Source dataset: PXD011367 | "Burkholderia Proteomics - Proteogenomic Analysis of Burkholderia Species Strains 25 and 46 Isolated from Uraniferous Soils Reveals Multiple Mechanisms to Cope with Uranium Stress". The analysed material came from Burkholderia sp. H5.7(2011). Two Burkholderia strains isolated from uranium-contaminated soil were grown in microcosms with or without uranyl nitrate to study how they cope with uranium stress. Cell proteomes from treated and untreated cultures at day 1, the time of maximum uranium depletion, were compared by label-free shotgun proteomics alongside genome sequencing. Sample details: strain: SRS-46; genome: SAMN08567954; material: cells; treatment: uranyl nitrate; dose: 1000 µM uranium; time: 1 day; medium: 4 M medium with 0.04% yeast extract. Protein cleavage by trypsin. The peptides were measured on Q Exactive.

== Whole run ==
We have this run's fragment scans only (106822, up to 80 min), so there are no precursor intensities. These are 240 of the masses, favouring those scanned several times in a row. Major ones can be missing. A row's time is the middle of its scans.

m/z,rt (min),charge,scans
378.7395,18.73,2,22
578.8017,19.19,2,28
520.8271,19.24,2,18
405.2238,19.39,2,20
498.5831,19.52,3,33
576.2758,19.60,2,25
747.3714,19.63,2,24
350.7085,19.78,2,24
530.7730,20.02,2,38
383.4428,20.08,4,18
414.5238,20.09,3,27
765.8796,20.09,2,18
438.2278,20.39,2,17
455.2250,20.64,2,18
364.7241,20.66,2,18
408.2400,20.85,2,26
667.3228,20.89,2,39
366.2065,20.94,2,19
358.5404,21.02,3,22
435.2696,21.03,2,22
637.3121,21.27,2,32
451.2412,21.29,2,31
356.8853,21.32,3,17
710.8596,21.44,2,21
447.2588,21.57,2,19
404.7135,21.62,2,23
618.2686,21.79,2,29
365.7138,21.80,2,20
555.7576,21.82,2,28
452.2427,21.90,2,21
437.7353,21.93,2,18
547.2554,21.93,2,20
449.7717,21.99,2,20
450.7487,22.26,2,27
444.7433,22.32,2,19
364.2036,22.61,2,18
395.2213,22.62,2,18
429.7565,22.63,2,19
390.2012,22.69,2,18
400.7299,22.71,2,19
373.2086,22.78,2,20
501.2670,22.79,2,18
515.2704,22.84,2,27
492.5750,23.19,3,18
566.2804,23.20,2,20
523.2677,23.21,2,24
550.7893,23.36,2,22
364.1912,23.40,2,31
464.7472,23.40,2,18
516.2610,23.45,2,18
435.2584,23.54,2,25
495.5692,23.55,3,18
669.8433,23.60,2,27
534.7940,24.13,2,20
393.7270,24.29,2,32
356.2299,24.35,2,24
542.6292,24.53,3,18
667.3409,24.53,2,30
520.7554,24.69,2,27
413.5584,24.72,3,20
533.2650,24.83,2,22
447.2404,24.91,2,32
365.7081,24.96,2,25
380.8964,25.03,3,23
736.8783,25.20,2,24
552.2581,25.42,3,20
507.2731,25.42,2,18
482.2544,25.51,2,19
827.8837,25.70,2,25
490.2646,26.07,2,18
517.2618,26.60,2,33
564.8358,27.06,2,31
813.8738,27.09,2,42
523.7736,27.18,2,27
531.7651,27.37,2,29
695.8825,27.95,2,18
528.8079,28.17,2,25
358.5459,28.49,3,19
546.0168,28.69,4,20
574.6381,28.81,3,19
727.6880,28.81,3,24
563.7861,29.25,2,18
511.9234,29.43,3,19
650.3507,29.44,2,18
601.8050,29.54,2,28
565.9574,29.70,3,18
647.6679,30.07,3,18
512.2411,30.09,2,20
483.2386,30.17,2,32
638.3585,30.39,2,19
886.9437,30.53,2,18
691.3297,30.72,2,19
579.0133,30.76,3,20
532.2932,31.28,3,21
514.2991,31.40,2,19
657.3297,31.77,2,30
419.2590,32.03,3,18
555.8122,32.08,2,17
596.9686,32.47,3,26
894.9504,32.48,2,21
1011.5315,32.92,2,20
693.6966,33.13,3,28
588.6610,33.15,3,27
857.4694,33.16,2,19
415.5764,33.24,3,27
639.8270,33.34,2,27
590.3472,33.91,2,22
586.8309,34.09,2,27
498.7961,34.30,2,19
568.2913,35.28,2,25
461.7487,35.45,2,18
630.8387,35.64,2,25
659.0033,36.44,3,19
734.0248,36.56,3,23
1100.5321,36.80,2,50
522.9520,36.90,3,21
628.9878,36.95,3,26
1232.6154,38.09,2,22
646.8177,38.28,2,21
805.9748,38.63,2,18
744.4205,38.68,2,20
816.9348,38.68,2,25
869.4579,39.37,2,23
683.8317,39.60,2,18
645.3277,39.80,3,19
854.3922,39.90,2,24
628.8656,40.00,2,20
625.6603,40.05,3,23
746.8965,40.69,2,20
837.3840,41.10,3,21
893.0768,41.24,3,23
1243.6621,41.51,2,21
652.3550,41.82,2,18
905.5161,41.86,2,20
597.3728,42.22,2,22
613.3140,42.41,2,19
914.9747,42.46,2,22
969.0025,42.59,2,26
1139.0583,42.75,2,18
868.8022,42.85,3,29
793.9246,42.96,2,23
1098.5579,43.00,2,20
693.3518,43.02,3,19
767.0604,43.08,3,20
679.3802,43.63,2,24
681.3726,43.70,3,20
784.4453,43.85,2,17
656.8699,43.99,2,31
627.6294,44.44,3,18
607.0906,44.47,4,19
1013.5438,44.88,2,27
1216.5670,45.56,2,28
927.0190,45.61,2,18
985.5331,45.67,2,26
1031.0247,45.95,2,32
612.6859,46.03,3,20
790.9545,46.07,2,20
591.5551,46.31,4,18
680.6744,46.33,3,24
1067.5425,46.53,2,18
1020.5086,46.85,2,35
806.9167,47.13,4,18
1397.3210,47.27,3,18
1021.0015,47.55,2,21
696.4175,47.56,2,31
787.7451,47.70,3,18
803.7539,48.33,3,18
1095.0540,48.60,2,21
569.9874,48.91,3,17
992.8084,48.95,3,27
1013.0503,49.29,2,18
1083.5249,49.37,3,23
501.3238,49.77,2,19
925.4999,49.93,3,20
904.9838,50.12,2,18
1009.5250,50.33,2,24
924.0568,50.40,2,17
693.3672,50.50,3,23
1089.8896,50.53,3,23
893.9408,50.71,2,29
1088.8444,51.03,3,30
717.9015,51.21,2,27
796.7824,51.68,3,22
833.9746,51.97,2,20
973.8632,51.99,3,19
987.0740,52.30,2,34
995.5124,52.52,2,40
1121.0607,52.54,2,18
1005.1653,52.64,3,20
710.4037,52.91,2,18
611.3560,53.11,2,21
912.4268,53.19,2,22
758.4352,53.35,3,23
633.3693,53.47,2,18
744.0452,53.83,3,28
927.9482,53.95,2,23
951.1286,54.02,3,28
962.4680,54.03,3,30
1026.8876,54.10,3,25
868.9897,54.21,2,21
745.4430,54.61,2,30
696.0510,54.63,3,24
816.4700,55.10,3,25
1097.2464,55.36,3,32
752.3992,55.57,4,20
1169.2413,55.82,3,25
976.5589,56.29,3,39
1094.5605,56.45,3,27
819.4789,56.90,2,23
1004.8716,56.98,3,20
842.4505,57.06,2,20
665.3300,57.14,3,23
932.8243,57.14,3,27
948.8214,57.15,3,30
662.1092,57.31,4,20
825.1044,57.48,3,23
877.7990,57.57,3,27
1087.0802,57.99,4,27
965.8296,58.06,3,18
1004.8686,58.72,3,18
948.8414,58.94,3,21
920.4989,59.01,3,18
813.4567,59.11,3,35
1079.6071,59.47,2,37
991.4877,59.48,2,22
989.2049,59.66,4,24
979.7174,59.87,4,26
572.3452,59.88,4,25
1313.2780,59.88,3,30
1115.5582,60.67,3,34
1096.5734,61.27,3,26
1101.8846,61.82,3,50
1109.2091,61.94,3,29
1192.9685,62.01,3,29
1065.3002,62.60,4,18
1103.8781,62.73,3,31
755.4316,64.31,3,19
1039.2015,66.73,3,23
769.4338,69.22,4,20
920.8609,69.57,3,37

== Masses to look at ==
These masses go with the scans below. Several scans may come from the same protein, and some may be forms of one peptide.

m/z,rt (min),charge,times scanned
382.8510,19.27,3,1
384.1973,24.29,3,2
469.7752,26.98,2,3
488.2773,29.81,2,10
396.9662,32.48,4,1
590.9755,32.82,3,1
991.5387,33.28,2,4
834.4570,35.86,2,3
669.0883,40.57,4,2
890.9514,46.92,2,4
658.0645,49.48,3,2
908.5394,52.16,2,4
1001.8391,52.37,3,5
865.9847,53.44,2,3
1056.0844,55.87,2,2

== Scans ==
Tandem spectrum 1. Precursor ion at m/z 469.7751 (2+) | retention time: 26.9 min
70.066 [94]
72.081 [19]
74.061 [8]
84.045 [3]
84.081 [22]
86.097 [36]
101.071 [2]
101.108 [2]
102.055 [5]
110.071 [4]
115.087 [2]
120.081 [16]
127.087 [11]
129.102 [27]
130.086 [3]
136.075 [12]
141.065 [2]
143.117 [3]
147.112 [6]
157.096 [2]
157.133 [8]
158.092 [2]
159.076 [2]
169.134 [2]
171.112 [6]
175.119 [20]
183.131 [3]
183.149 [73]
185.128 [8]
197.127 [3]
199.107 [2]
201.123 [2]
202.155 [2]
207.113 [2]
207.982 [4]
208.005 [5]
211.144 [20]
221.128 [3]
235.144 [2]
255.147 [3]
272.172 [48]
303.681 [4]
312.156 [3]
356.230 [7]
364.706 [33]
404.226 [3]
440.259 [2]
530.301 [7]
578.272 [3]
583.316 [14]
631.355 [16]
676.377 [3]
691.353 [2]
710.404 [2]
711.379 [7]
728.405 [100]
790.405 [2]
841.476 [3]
Assignments: 175.119: y1 | 530.301: y4 | 631.355: y5 | 728.405: y6 | 364.706: y6 2+ | 841.476: y7 | 211.144: b2 | 158.092: y1-NH3 | 710.404: y6-H2O | 711.379: y6-NH3 | 183.149: a2 | 171.112: int(PT-CO) | 199.107: int(PT) | 70.066: imm P | 74.061: imm T | 84.045: imm Q-NH3 | 86.097: imm L/I | 101.071: imm Q
Plausible peptides:
1. PLPTNQLR: 0.98
From: Lipid-A-disaccharide synthase (lpxB, A0AA88Z4B4, Burkholderia cepacia)

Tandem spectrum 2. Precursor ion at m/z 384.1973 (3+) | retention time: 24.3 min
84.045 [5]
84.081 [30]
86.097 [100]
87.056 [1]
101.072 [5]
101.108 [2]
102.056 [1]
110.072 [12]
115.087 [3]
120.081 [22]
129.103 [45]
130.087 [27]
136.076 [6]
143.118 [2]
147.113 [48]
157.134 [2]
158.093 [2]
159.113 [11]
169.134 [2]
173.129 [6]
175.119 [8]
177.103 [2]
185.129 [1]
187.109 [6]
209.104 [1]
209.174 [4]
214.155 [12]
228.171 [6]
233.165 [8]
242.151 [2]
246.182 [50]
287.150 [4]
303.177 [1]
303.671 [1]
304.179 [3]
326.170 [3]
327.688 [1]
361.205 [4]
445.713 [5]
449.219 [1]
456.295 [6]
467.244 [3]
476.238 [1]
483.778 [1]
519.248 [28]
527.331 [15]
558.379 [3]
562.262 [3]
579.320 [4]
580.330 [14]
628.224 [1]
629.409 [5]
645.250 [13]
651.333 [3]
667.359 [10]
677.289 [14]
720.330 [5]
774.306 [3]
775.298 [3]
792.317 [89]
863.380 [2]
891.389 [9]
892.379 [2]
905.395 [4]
Assignments: 147.113: y1 | 246.182: y2 | 361.205: y3 | 476.238: y4 | 445.713: y7 2+ | 519.248: y8 2+ | 905.395: b7 | 129.103: y1-H2O | 130.087: y1-NH3 | 228.171: y2-H2O | 233.165: a2 | 304.179: int(FR) | 562.262: int(FREE) | 84.045: imm E-H2O | 84.081: imm K-NH3 | 86.097: imm L/I | 101.108: imm K | 102.056: imm E | 120.081: imm F
Plausible peptides:
1. LFREEDDVK: 0.99
From: DUF47 domain-containing protein (CO711_01030, A0A119K289, Burkholderia cepacia)

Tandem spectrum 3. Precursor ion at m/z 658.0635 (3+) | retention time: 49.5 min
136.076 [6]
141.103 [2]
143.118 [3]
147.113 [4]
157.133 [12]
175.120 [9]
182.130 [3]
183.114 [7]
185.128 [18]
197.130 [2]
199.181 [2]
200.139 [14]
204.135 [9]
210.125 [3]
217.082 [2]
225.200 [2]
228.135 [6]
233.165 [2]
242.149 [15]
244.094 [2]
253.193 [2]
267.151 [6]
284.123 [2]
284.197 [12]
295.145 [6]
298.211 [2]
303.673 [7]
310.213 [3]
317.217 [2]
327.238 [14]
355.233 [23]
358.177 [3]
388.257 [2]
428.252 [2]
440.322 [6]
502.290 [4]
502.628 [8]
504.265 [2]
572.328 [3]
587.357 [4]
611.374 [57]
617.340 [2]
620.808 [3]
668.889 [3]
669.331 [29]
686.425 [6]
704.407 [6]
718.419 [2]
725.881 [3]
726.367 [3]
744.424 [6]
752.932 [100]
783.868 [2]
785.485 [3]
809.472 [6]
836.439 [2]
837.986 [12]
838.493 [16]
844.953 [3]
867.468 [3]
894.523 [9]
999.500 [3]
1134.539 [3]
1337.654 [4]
Assignments: 175.120: y1 | 572.328: y5 | 611.374: y12 2+ | 668.889: y13 2+ | 704.407: y14 2+ | 752.932: y15 2+ | 809.472: y16 2+ | 837.986: y17 2+ | 894.523: y18 2+ | 185.128: b2 | 298.211: b3 | 355.233: b4 | 838.493: y8-NH3 | 744.424: y15-NH3 2+ | 157.133: a2 | 327.238: a4 | 197.130: int(PV) | 242.149: int(ALG) | 244.094: int(ADG) | 284.123: int(PAD) | 284.197: int(LGL) | 310.213: int(PVI)
Plausible peptides:
1. IALGLPADGPVIAVLPGSRR: 0.90
From: Lipid-A-disaccharide synthase (lpxB, A0AA88Z4B4, Burkholderia cepacia)

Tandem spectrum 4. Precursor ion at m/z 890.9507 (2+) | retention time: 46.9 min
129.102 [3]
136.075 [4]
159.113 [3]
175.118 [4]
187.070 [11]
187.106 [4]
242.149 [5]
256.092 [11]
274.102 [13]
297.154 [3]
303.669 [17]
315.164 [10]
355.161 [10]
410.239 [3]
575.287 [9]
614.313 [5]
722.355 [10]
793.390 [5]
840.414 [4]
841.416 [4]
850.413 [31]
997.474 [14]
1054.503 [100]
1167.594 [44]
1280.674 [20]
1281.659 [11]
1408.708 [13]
Assignments: 175.118: y1 | 575.287: y5 | 722.355: y6 | 793.390: y7 | 850.413: y8 | 997.474: y9 | 1054.503: y10 | 1167.594: y11 | 1280.674: y12 | 187.070: b2 | 274.102: b3 | 614.313: b6 | 256.092: b3-H2O | 355.161: b4-H2O | 159.113: int(SV-CO) | 187.106: int(SV) | 242.149: int(QL) | 297.154: int(SVQ-H2O) | 315.164: int(SVQ)
Plausible peptides:
1. GESVQLIGFGAFSQGQR: 0.99
From: HU family DNA-binding protein (CO711_18645, A0ABM6NX39, Burkholderia cepacia)

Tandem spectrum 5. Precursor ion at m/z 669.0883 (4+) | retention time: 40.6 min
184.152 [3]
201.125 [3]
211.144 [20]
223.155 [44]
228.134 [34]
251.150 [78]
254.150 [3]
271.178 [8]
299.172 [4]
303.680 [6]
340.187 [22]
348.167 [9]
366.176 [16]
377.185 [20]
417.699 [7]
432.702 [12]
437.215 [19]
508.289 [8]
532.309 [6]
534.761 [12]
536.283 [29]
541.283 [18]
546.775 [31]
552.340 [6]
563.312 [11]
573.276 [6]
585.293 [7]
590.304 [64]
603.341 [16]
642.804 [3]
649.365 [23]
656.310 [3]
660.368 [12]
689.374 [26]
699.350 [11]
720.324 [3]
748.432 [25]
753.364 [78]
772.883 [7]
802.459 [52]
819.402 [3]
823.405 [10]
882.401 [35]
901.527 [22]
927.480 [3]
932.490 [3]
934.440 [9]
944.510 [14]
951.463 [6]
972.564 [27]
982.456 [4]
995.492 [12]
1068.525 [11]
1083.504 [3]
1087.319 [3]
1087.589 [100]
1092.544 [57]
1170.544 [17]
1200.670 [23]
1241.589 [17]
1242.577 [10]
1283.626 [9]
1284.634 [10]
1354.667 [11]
Assignments: 541.283: y5 | 656.310: y6 | 753.364: y7 | 377.185: y7 2+ | 882.401: y8 | 995.492: y9 | 1092.544: y10 | 546.775: y10 2+ | 228.134: b3 | 299.172: b4 | 432.702: y8-H2O 2+ | 271.178: a4 | 340.187: int(EIP)
Plausible peptides:
1. AGVASTYVGHPLADEIPLEPDTHGAR: 0.90
From: a variant or close relative of Lipid-A-disaccharide synthase (lpxB, A0AA88Z4B4, Burkholderia cepacia)
Apparently also in the isolation window: QNFPHVEVIGGNIATAAAAK [z=3] - 532.309: y6 | 603.341: y7 | 944.510: y11 | 951.463: b8

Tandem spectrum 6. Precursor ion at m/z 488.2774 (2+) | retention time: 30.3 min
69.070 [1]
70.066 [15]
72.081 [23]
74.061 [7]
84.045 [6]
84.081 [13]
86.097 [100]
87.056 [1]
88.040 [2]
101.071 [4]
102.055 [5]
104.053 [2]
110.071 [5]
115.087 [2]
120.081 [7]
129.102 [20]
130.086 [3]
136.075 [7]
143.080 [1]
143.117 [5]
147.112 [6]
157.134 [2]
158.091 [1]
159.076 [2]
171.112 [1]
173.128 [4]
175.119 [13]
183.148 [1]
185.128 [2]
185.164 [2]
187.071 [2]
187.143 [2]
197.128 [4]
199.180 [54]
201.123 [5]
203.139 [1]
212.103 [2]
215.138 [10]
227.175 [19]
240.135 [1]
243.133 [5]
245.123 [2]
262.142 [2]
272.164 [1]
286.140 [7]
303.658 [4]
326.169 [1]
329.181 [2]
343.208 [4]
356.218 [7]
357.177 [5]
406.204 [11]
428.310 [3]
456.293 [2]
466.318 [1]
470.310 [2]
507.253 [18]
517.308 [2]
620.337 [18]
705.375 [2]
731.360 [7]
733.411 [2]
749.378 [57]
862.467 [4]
Assignments: 175.119: y1 | 406.204: y4 | 507.253: y5 | 620.337: y6 | 749.378: y7 | 862.467: y8 | 227.175: b2 | 356.218: b3 | 158.091: y1-NH3 | 245.123: y2-NH3 | 199.180: a2 | 159.076: int(TG) | 187.143: int(LT-CO) | 197.128: int(LT-H2O) | 215.138: int(LT) | 243.133: int(IE) | 74.061: imm T | 84.045: imm E-H2O | 86.097: imm L/I | 102.055: imm E
Plausible peptides:
1. LIELTGSSR: 0.99
From: Dodecin domain-containing protein (BGV66_22550, A0A104RUN7, Burkholderia ubonensis)

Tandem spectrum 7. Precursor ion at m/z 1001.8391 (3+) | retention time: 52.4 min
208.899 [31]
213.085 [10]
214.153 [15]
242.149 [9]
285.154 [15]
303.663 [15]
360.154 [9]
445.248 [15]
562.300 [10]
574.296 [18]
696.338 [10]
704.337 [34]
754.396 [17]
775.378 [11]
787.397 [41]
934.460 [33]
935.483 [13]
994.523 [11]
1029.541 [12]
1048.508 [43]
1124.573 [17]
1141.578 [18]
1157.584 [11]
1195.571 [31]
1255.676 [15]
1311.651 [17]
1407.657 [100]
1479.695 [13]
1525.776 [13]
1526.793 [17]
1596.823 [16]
Assignments: 445.248: y4 | 574.296: y5 | 787.397: y7 | 934.460: y8 | 1048.508: y9 | 1195.571: y10 | 1407.657: y12 | 704.337: y12 2+ | 242.149: b2 | 994.523: b9 | 1141.578: b10 | 1525.776: b14 | 1596.823: b15 | 1124.573: b10-NH3 | 562.300: b10-H2O 2+ | 754.396: b14-H2O 2+ | 214.153: a2 | 213.085: int(PD) | 360.154: int(PDF)
Plausible peptides:
1. QLLAERPDAFIGVDAPDFNFNVEQAAR: 0.90
From: Lipid-A-disaccharide synthase (lpxB, A0AA88Z4B4, Burkholderia cepacia)

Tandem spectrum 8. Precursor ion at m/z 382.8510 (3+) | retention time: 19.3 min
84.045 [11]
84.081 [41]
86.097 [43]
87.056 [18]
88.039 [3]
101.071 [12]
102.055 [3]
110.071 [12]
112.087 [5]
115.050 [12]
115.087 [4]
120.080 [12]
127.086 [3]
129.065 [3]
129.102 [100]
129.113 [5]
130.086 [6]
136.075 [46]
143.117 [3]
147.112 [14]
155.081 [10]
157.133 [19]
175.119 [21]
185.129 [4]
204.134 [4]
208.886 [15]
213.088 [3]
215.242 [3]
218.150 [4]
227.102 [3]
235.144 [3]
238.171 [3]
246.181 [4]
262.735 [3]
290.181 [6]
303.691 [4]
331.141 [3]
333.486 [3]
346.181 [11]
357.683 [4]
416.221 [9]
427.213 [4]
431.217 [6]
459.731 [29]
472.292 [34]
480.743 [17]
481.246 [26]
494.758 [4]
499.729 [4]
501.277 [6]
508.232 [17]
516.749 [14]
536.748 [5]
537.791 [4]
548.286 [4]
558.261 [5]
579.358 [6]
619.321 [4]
Assignments: 175.119: y1 | 346.181: y3 | 558.261: y5 | 357.683: y6 2+ | 431.217: y7 2+ | 459.731: y8 2+ | 516.749: y9 2+ | 115.050: b2 | 508.232: y9-NH3 2+ | 536.748: y10-NH3 2+ | 87.056: a2 | 88.039: imm D | 112.087: imm R-NH3 | 120.080: imm F | 129.113: imm R
Plausible peptides:
1. GGNGFRPDNGR: 0.99
From: Protein HflK (WJ35_03155, A0A1B4LAH0, Burkholderia ubonensis)

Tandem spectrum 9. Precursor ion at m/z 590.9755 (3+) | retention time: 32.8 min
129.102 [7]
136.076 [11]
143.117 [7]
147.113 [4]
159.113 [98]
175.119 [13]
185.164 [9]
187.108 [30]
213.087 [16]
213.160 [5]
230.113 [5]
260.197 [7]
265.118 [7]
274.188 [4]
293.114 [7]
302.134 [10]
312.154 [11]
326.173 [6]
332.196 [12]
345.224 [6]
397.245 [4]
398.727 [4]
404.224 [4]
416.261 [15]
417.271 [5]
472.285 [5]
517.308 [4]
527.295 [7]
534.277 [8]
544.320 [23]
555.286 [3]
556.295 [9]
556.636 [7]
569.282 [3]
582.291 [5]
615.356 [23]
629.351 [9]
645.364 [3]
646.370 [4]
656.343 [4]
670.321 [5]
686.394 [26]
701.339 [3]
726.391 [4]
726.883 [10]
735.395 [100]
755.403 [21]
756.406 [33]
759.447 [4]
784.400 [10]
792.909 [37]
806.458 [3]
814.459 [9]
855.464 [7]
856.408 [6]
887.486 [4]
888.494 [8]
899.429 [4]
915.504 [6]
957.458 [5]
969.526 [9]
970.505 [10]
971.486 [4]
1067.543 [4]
Assignments: 175.119: y1 | 274.188: y2 | 345.224: y3 | 416.261: y4 | 544.320: y5 | 615.356: y6 | 686.394: y7 | 814.459: y8 | 735.395: y14 2+ | 792.909: y15 2+ | 187.108: b2 | 302.134: b3 | 957.458: b9 | 527.295: y5-NH3 | 726.391: y14-H2O 2+ | 726.883: y14-NH3 2+ | 784.400: y15-NH3 2+ | 159.113: a2 | 213.087: int(DP) | 312.154: int(VDP)
Plausible peptides:
1. SVDPERSVSQAAQAAVR: 0.99
From: a variant or close relative of Protein HflK (WJ35_03155, A0A1B4LAH0, Burkholderia ubonensis)

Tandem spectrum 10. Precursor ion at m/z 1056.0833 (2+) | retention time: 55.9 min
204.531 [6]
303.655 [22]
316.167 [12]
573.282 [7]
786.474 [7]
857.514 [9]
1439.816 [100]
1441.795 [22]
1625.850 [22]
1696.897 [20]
Assignments: 786.474: y8 | 857.514: y9 | 1439.816: y15 | 1625.850: y17 | 1696.897: y18 | 316.167: b3
Plausible peptides:
1. LAMVAGEPSGDLLAASLLGGLR: 0.60
2. something else: 0.40
From: Lipid-A-disaccharide synthase (lpxB, A0AA88Z4B4, Burkholderia cepacia), if the peptide is right

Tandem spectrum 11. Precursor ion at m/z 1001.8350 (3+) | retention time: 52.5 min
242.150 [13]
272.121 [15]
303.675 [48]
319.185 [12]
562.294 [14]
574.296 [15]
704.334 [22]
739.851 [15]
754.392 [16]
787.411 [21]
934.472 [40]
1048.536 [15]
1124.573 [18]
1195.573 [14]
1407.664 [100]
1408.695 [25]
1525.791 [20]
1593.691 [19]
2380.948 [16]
The same precursor as scan 7 and at about the same time. Recurring here: that scan's b2, b14, y5, y7, y8, y10, y12 and y12 2+.
Assignments: 574.296: y5 | 787.411: y7 | 934.472: y8 | 1048.536: y9 | 1195.573: y10 | 1407.664: y12 | 704.334: y12 2+ | 739.851: y13 2+ | 242.150: b2 | 1525.791: b14 | 1124.573: b10-NH3 | 562.294: b10-H2O 2+ | 754.392: b14-H2O 2+ | 272.121: int(GVD)
Plausible peptides:
1. QLLAERPDAFIGVDAPDFNFNVEQAAR: 0.90
From: Lipid-A-disaccharide synthase (lpxB, A0AA88Z4B4, Burkholderia cepacia)

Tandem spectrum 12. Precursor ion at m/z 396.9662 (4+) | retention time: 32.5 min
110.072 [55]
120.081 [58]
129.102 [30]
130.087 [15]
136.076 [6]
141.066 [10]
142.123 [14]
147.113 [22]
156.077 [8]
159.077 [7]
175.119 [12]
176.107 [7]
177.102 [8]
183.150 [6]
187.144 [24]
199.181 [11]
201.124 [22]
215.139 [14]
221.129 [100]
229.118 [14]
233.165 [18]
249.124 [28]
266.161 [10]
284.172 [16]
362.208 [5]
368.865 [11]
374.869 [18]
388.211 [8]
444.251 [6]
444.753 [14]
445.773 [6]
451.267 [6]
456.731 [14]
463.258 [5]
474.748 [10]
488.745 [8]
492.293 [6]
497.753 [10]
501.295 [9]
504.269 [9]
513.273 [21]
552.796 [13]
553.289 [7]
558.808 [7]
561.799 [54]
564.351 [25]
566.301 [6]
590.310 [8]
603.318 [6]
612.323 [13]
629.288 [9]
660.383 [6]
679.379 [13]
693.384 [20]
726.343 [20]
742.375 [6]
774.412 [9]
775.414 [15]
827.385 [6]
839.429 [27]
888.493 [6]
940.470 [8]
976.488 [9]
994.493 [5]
Assignments: 147.113: y1 | 284.172: y2 | 176.107: y4 3+ | 456.731: y7 2+ | 513.273: y8 2+ | 561.799: y9 2+ | 374.869: y9 3+ | 612.323: y10 2+ | 249.124: b2 | 362.208: b3 | 463.258: b4 | 129.102: y1-H2O | 130.087: y1-NH3 | 266.161: y2-H2O | 504.269: y8-H2O 2+ | 552.796: y9-H2O 2+ | 553.289: y9-NH3 2+ | 603.318: y10-H2O 2+ | 221.129: a2 | 187.144: int(IT-CO) | 201.124: int(LD-CO) | 215.139: int(IT) | 229.118: int(LD) | 726.343: int(PLDRDE) | 110.072: imm H | 120.081: imm F
Plausible peptides:
1. TFITPLDRDEIHK: 0.99
From: DUF47 domain-containing protein (CO711_01030, A0A119K289, Burkholderia cepacia)

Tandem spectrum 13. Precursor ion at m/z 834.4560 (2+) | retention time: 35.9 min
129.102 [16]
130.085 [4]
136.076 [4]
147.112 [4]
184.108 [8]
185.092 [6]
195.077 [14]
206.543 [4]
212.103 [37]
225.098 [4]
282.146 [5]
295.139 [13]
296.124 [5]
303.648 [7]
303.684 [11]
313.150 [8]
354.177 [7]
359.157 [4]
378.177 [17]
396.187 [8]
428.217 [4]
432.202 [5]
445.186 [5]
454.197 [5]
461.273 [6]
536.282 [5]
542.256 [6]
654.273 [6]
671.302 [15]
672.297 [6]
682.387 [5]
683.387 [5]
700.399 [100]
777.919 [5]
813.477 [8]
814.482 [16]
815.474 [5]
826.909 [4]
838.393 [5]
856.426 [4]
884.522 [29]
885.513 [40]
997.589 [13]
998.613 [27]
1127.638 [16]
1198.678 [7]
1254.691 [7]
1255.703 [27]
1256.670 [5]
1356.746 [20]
Assignments: 147.112: y1 | 461.273: y4 | 700.399: y7 | 813.477: y8 | 884.522: y9 | 997.589: y10 | 1254.691: y13 | 212.103: b2 | 313.150: b3 | 542.256: b6 | 671.302: b7 | 129.102: y1-H2O | 130.085: y1-NH3 | 682.387: y7-H2O | 195.077: b2-NH3 | 295.139: b3-H2O | 296.124: b3-NH3 | 396.187: b4-H2O | 454.197: b5-NH3 | 654.273: b7-NH3 | 838.393: b9-NH3 | 184.108: a2 | 354.177: int(PAAN) | 359.157: int(TGAE)
Plausible peptides:
1. NPTTGAEIAIPAANTVK: 0.99
From: HU family DNA-binding protein (CO711_18645, A0ABM6NX39, Burkholderia cepacia)

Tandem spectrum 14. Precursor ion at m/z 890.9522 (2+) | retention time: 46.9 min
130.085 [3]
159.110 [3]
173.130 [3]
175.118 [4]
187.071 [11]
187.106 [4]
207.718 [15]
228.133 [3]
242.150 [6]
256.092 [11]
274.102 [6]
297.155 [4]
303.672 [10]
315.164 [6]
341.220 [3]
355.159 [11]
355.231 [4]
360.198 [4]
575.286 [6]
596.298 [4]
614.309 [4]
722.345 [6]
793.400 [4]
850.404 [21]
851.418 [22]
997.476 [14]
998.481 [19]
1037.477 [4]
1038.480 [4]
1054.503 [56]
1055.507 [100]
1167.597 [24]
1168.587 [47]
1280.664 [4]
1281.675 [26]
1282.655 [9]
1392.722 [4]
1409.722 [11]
The same precursor as scan 4 and at about the same time. Recurring here: that scan's y5, y6, y7, y8, y9, y10, y11 and y12.
Assignments: 175.118: y1 | 360.198: y3 | 575.286: y5 | 722.345: y6 | 793.400: y7 | 850.404: y8 | 997.476: y9 | 1054.503: y10 | 1167.597: y11 | 1280.664: y12 | 187.071: b2 | 274.102: b3 | 614.309: b6 | 1037.477: y10-NH3 | 256.092: b3-H2O | 355.159: b4-H2O | 596.298: b6-H2O | 297.155: int(SVQ-H2O) | 315.164: int(SVQ) | 355.231: int(QLI) | 1038.480: y10-NH3 M+1
Plausible peptides:
1. GESVQLIGFGAFSQGQR: 0.99
From: HU family DNA-binding protein (CO711_18645, A0ABM6NX39, Burkholderia cepacia)

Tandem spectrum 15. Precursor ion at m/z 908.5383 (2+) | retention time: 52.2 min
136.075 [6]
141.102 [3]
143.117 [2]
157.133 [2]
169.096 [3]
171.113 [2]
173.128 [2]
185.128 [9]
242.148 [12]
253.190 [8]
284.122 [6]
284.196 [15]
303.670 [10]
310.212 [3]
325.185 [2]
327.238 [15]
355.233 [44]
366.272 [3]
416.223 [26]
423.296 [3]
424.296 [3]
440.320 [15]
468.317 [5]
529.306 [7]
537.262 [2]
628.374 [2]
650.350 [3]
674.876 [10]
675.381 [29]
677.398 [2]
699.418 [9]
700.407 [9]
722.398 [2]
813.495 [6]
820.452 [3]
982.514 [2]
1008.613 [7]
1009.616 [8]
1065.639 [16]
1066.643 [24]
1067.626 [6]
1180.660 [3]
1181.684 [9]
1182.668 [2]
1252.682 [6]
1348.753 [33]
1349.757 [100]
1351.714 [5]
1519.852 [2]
Relative to scan 3, this peptide measures about 156.11 Da lighter. Shared peaks include that scan's b2 and b4. Moved by the same mass, divided by the ion's charge: scan 3's y5 to 416.223 (y4 here), y15 2+ to 674.876 (y14 2+ here).
Assignments: 416.223: y4 | 529.306: y5 | 628.374: y6 | 699.418: y7 | 1008.613: y10 | 1065.639: y11 | 1180.660: y12 | 1348.753: y14 | 674.876: y14 2+ | 185.128: b2 | 355.233: b4 | 468.317: b5 | 157.133: a2 | 327.238: a4 | 440.320: a5 | 242.148: int(ALG) | 284.122: int(PAD) | 284.196: int(LGL) | 310.212: int(PVI) | 537.262: int(PADGPV) | 1009.616: y10 M+1
Plausible peptides:
1. IALGLPADGPVIAVLPGSR: 0.98
From: Lipid-A-disaccharide synthase (lpxB, A0AA88Z4B4, Burkholderia cepacia)

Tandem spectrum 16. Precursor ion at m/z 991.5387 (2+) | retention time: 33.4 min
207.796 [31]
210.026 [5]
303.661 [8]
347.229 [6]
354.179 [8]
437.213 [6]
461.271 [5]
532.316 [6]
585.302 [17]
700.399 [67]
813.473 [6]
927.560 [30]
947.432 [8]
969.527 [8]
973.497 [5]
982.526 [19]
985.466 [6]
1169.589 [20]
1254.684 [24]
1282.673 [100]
Against scan 13, this peptide measures about 314.17 Da heavier. The peaks in common include that scan's y4, y7 and y8. Shifted by that mass: scan 13's b7 to 985.466 (b10 here).
Assignments: 347.229: y3 | 461.271: y4 | 532.316: y5 | 700.399: y7 | 813.473: y8 | 985.466: b10 | 1169.589: b12 | 585.302: b12 2+ | 1282.673: b13 | 1254.684: a13 | 982.526: prec-H2O 2+ | 354.179: int(PAAN)
Plausible peptides:
1. TGRNPTTGAEIAIPAANTVK: 0.90
From: HU family DNA-binding protein (CO711_18645, A0ABM6NX39, Burkholderia cepacia)

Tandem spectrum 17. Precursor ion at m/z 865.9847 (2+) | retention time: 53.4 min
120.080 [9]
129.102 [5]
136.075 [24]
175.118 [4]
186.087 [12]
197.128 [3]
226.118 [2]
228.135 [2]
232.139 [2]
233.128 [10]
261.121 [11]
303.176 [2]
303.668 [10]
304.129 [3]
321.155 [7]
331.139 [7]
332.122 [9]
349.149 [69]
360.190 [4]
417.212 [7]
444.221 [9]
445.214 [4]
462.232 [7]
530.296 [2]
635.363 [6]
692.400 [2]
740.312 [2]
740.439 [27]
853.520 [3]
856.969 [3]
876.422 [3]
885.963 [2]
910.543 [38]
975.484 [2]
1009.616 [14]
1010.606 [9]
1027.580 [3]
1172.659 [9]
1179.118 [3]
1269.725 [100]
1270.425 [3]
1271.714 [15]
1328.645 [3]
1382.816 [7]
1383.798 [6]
Assignments: 175.118: y1 | 232.139: y2 | 303.176: y3 | 740.439: y7 | 853.520: y8 | 910.543: y9 | 1009.616: y10 | 1269.725: y12 | 635.363: y12 2+ | 1382.816: y13 | 186.087: b2 | 349.149: b3 | 462.232: b4 | 331.139: b3-H2O | 332.122: b3-NH3 | 444.221: b4-H2O | 321.155: a3 | 856.969: prec-H2O 2+ | 228.135: int(NI) | 233.128: int(PY-CO) | 261.121: int(PY) | 360.190: int(PYV) | 417.212: int(PYVG) | 530.296: int(PYVGL) | 136.075: imm Y
Plausible peptides:
1. QGYLPYVGLPNILAGR: 0.99
From: Lipid-A-disaccharide synthase (lpxB, A0AA88Z4B4, Burkholderia cepacia)

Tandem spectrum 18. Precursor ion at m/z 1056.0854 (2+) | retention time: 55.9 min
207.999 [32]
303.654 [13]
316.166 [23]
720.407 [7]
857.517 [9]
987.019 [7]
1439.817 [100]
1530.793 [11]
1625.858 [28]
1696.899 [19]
Assignments: 857.517: y9 | 1439.817: y15 | 720.407: y15 2+ | 1625.858: y17 | 1696.899: y18 | 316.166: b3
Plausible peptides:
1. LAMVAGEPSGDLLAASLLGGLR: 0.60
2. something else: 0.40
From: Lipid-A-disaccharide synthase (lpxB, A0AA88Z4B4, Burkholderia cepacia), if the peptide is right

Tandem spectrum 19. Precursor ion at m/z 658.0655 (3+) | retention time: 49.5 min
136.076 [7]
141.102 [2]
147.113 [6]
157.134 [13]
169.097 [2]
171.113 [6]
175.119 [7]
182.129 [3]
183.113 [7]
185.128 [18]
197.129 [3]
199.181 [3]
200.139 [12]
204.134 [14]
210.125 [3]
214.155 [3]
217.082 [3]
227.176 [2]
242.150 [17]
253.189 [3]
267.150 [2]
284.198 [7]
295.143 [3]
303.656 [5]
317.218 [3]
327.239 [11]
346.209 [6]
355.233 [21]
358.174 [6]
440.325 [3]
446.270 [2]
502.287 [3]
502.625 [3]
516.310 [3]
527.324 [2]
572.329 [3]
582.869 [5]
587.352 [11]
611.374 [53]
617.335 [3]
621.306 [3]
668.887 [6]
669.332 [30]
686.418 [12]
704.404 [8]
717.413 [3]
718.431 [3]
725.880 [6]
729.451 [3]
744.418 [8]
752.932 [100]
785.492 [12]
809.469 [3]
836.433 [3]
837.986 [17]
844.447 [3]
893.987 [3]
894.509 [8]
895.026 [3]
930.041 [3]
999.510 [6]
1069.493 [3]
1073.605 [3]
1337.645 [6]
The same precursor as scan 3 and at about the same time. Recurring here: that scan's y1, y5, y12 2+, y13 2+, y14 2+, y15 2+, y16 2+ and y17 2+.
Assignments: 175.119: y1 | 572.329: y5 | 582.869: y11 2+ | 611.374: y12 2+ | 668.887: y13 2+ | 704.404: y14 2+ | 752.932: y15 2+ | 809.469: y16 2+ | 837.986: y17 2+ | 930.041: y19 2+ | 185.128: b2 | 355.233: b4 | 744.418: y15-NH3 2+ | 157.134: a2 | 327.239: a4 | 141.102: int(PA-CO) | 169.097: int(PA) | 171.113: int(LG) | 197.129: int(PV) | 242.150: int(ALG) | 284.198: int(LGL)
Plausible peptides:
1. IALGLPADGPVIAVLPGSRR: 0.99
From: Lipid-A-disaccharide synthase (lpxB, A0AA88Z4B4, Burkholderia cepacia)

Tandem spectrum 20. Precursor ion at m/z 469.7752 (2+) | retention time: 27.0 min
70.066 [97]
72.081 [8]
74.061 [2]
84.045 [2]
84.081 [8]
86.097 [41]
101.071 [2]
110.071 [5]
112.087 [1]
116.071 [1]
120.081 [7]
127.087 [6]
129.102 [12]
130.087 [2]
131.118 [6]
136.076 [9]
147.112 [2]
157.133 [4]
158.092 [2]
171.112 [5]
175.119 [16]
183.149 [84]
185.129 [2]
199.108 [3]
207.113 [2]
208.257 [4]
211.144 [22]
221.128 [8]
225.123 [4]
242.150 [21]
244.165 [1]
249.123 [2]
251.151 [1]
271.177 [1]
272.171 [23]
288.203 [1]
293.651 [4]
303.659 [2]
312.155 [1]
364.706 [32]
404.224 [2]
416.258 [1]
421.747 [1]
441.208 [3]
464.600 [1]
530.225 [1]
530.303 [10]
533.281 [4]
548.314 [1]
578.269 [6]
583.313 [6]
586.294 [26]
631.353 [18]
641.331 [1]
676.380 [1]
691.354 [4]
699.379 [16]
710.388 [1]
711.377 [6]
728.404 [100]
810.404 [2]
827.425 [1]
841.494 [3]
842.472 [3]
The same precursor as scan 1 and at about the same time. The peaks in common include scan 1's b2, y1, y4, y5, y6, y6 2+ and y7.
Assignments: 175.119: y1 | 288.203: y2 | 416.258: y3 | 530.303: y4 | 631.353: y5 | 728.404: y6 | 364.706: y6 2+ | 841.494: y7 | 211.144: b2 | 158.092: y1-NH3 | 271.177: y2-NH3 | 710.388: y6-H2O | 711.377: y6-NH3 | 183.149: a2 | 171.112: int(PT-CO) | 199.108: int(PT) | 242.150: int(QL) | 441.208: int(PTNQ) | 70.066: imm P | 74.061: imm T | 84.045: imm Q-NH3 | 86.097: imm L/I | 101.071: imm Q | 112.087: imm R-NH3
Plausible peptides:
1. PLPTNQLR: 0.99
From: Lipid-A-disaccharide synthase (lpxB, A0AA88Z4B4, Burkholderia cepacia)

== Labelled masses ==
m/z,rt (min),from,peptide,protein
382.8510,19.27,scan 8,GGNGFRPDNGR,Protein HflK (A0A1B4LAH0)
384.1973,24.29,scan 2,LFREEDDVK,DUF47 domain-containing protein (A0A119K289)
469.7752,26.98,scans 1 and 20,PLPTNQLR,lpxB
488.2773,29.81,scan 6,LIELTGSSR,Dodecin domain-containing protein (A0A104RUN7)
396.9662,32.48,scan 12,TFITPLDRDEIHK,DUF47 domain-containing protein (A0A119K289)
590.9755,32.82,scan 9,SVDPERSVSQAAQAAVR,a variant or close relative of Protein HflK (A0A1B4LAH0)
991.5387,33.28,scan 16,TGRNPTTGAEIAIPAANTVK,HU family DNA-binding protein (A0ABM6NX39)
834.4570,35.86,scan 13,NPTTGAEIAIPAANTVK,HU family DNA-binding protein (A0ABM6NX39)
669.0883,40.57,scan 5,AGVASTYVGHPLADEIPLEPDTHGAR,a variant or close relative of lpxB
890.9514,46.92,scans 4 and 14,GESVQLIGFGAFSQGQR,HU family DNA-binding protein (A0ABM6NX39)
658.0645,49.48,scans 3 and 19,IALGLPADGPVIAVLPGSRR,lpxB
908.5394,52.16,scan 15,IALGLPADGPVIAVLPGSR,lpxB
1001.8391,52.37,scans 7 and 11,QLLAERPDAFIGVDAPDFNFNVEQAAR,lpxB
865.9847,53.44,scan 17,QGYLPYVGLPNILAGR,lpxB
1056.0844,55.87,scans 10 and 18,LAMVAGEPSGDLLAASLLGGLR (uncertain),"lpxB, if the peptide is right"

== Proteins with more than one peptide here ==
- Scans 1, 3, 5, 7, 11, 15, 17, 19 and 20: 6 peptides of Lipid-A-disaccharide synthase (lpxB, A0AA88Z4B4, Burkholderia cepacia) or of its close relatives. Scans 10 and 18 may belong here too.
- Scans 2 and 12: 2 peptides of DUF47 domain-containing protein (CO711_01030, A0A119K289, Burkholderia cepacia). These scans cover residues 68-80 and 166-174 of its 208 residues.
- Scans 4, 13, 14 and 16: 3 peptides of HU family DNA-binding protein (CO711_18645, A0ABM6NX39, Burkholderia cepacia). These scans cover residues 39-55 and 59-78 of its 92 residues.
- Scans 8 and 9: 2 peptides of Protein HflK (WJ35_03155, A0A1B4LAH0, Burkholderia ubonensis) or of its close relatives.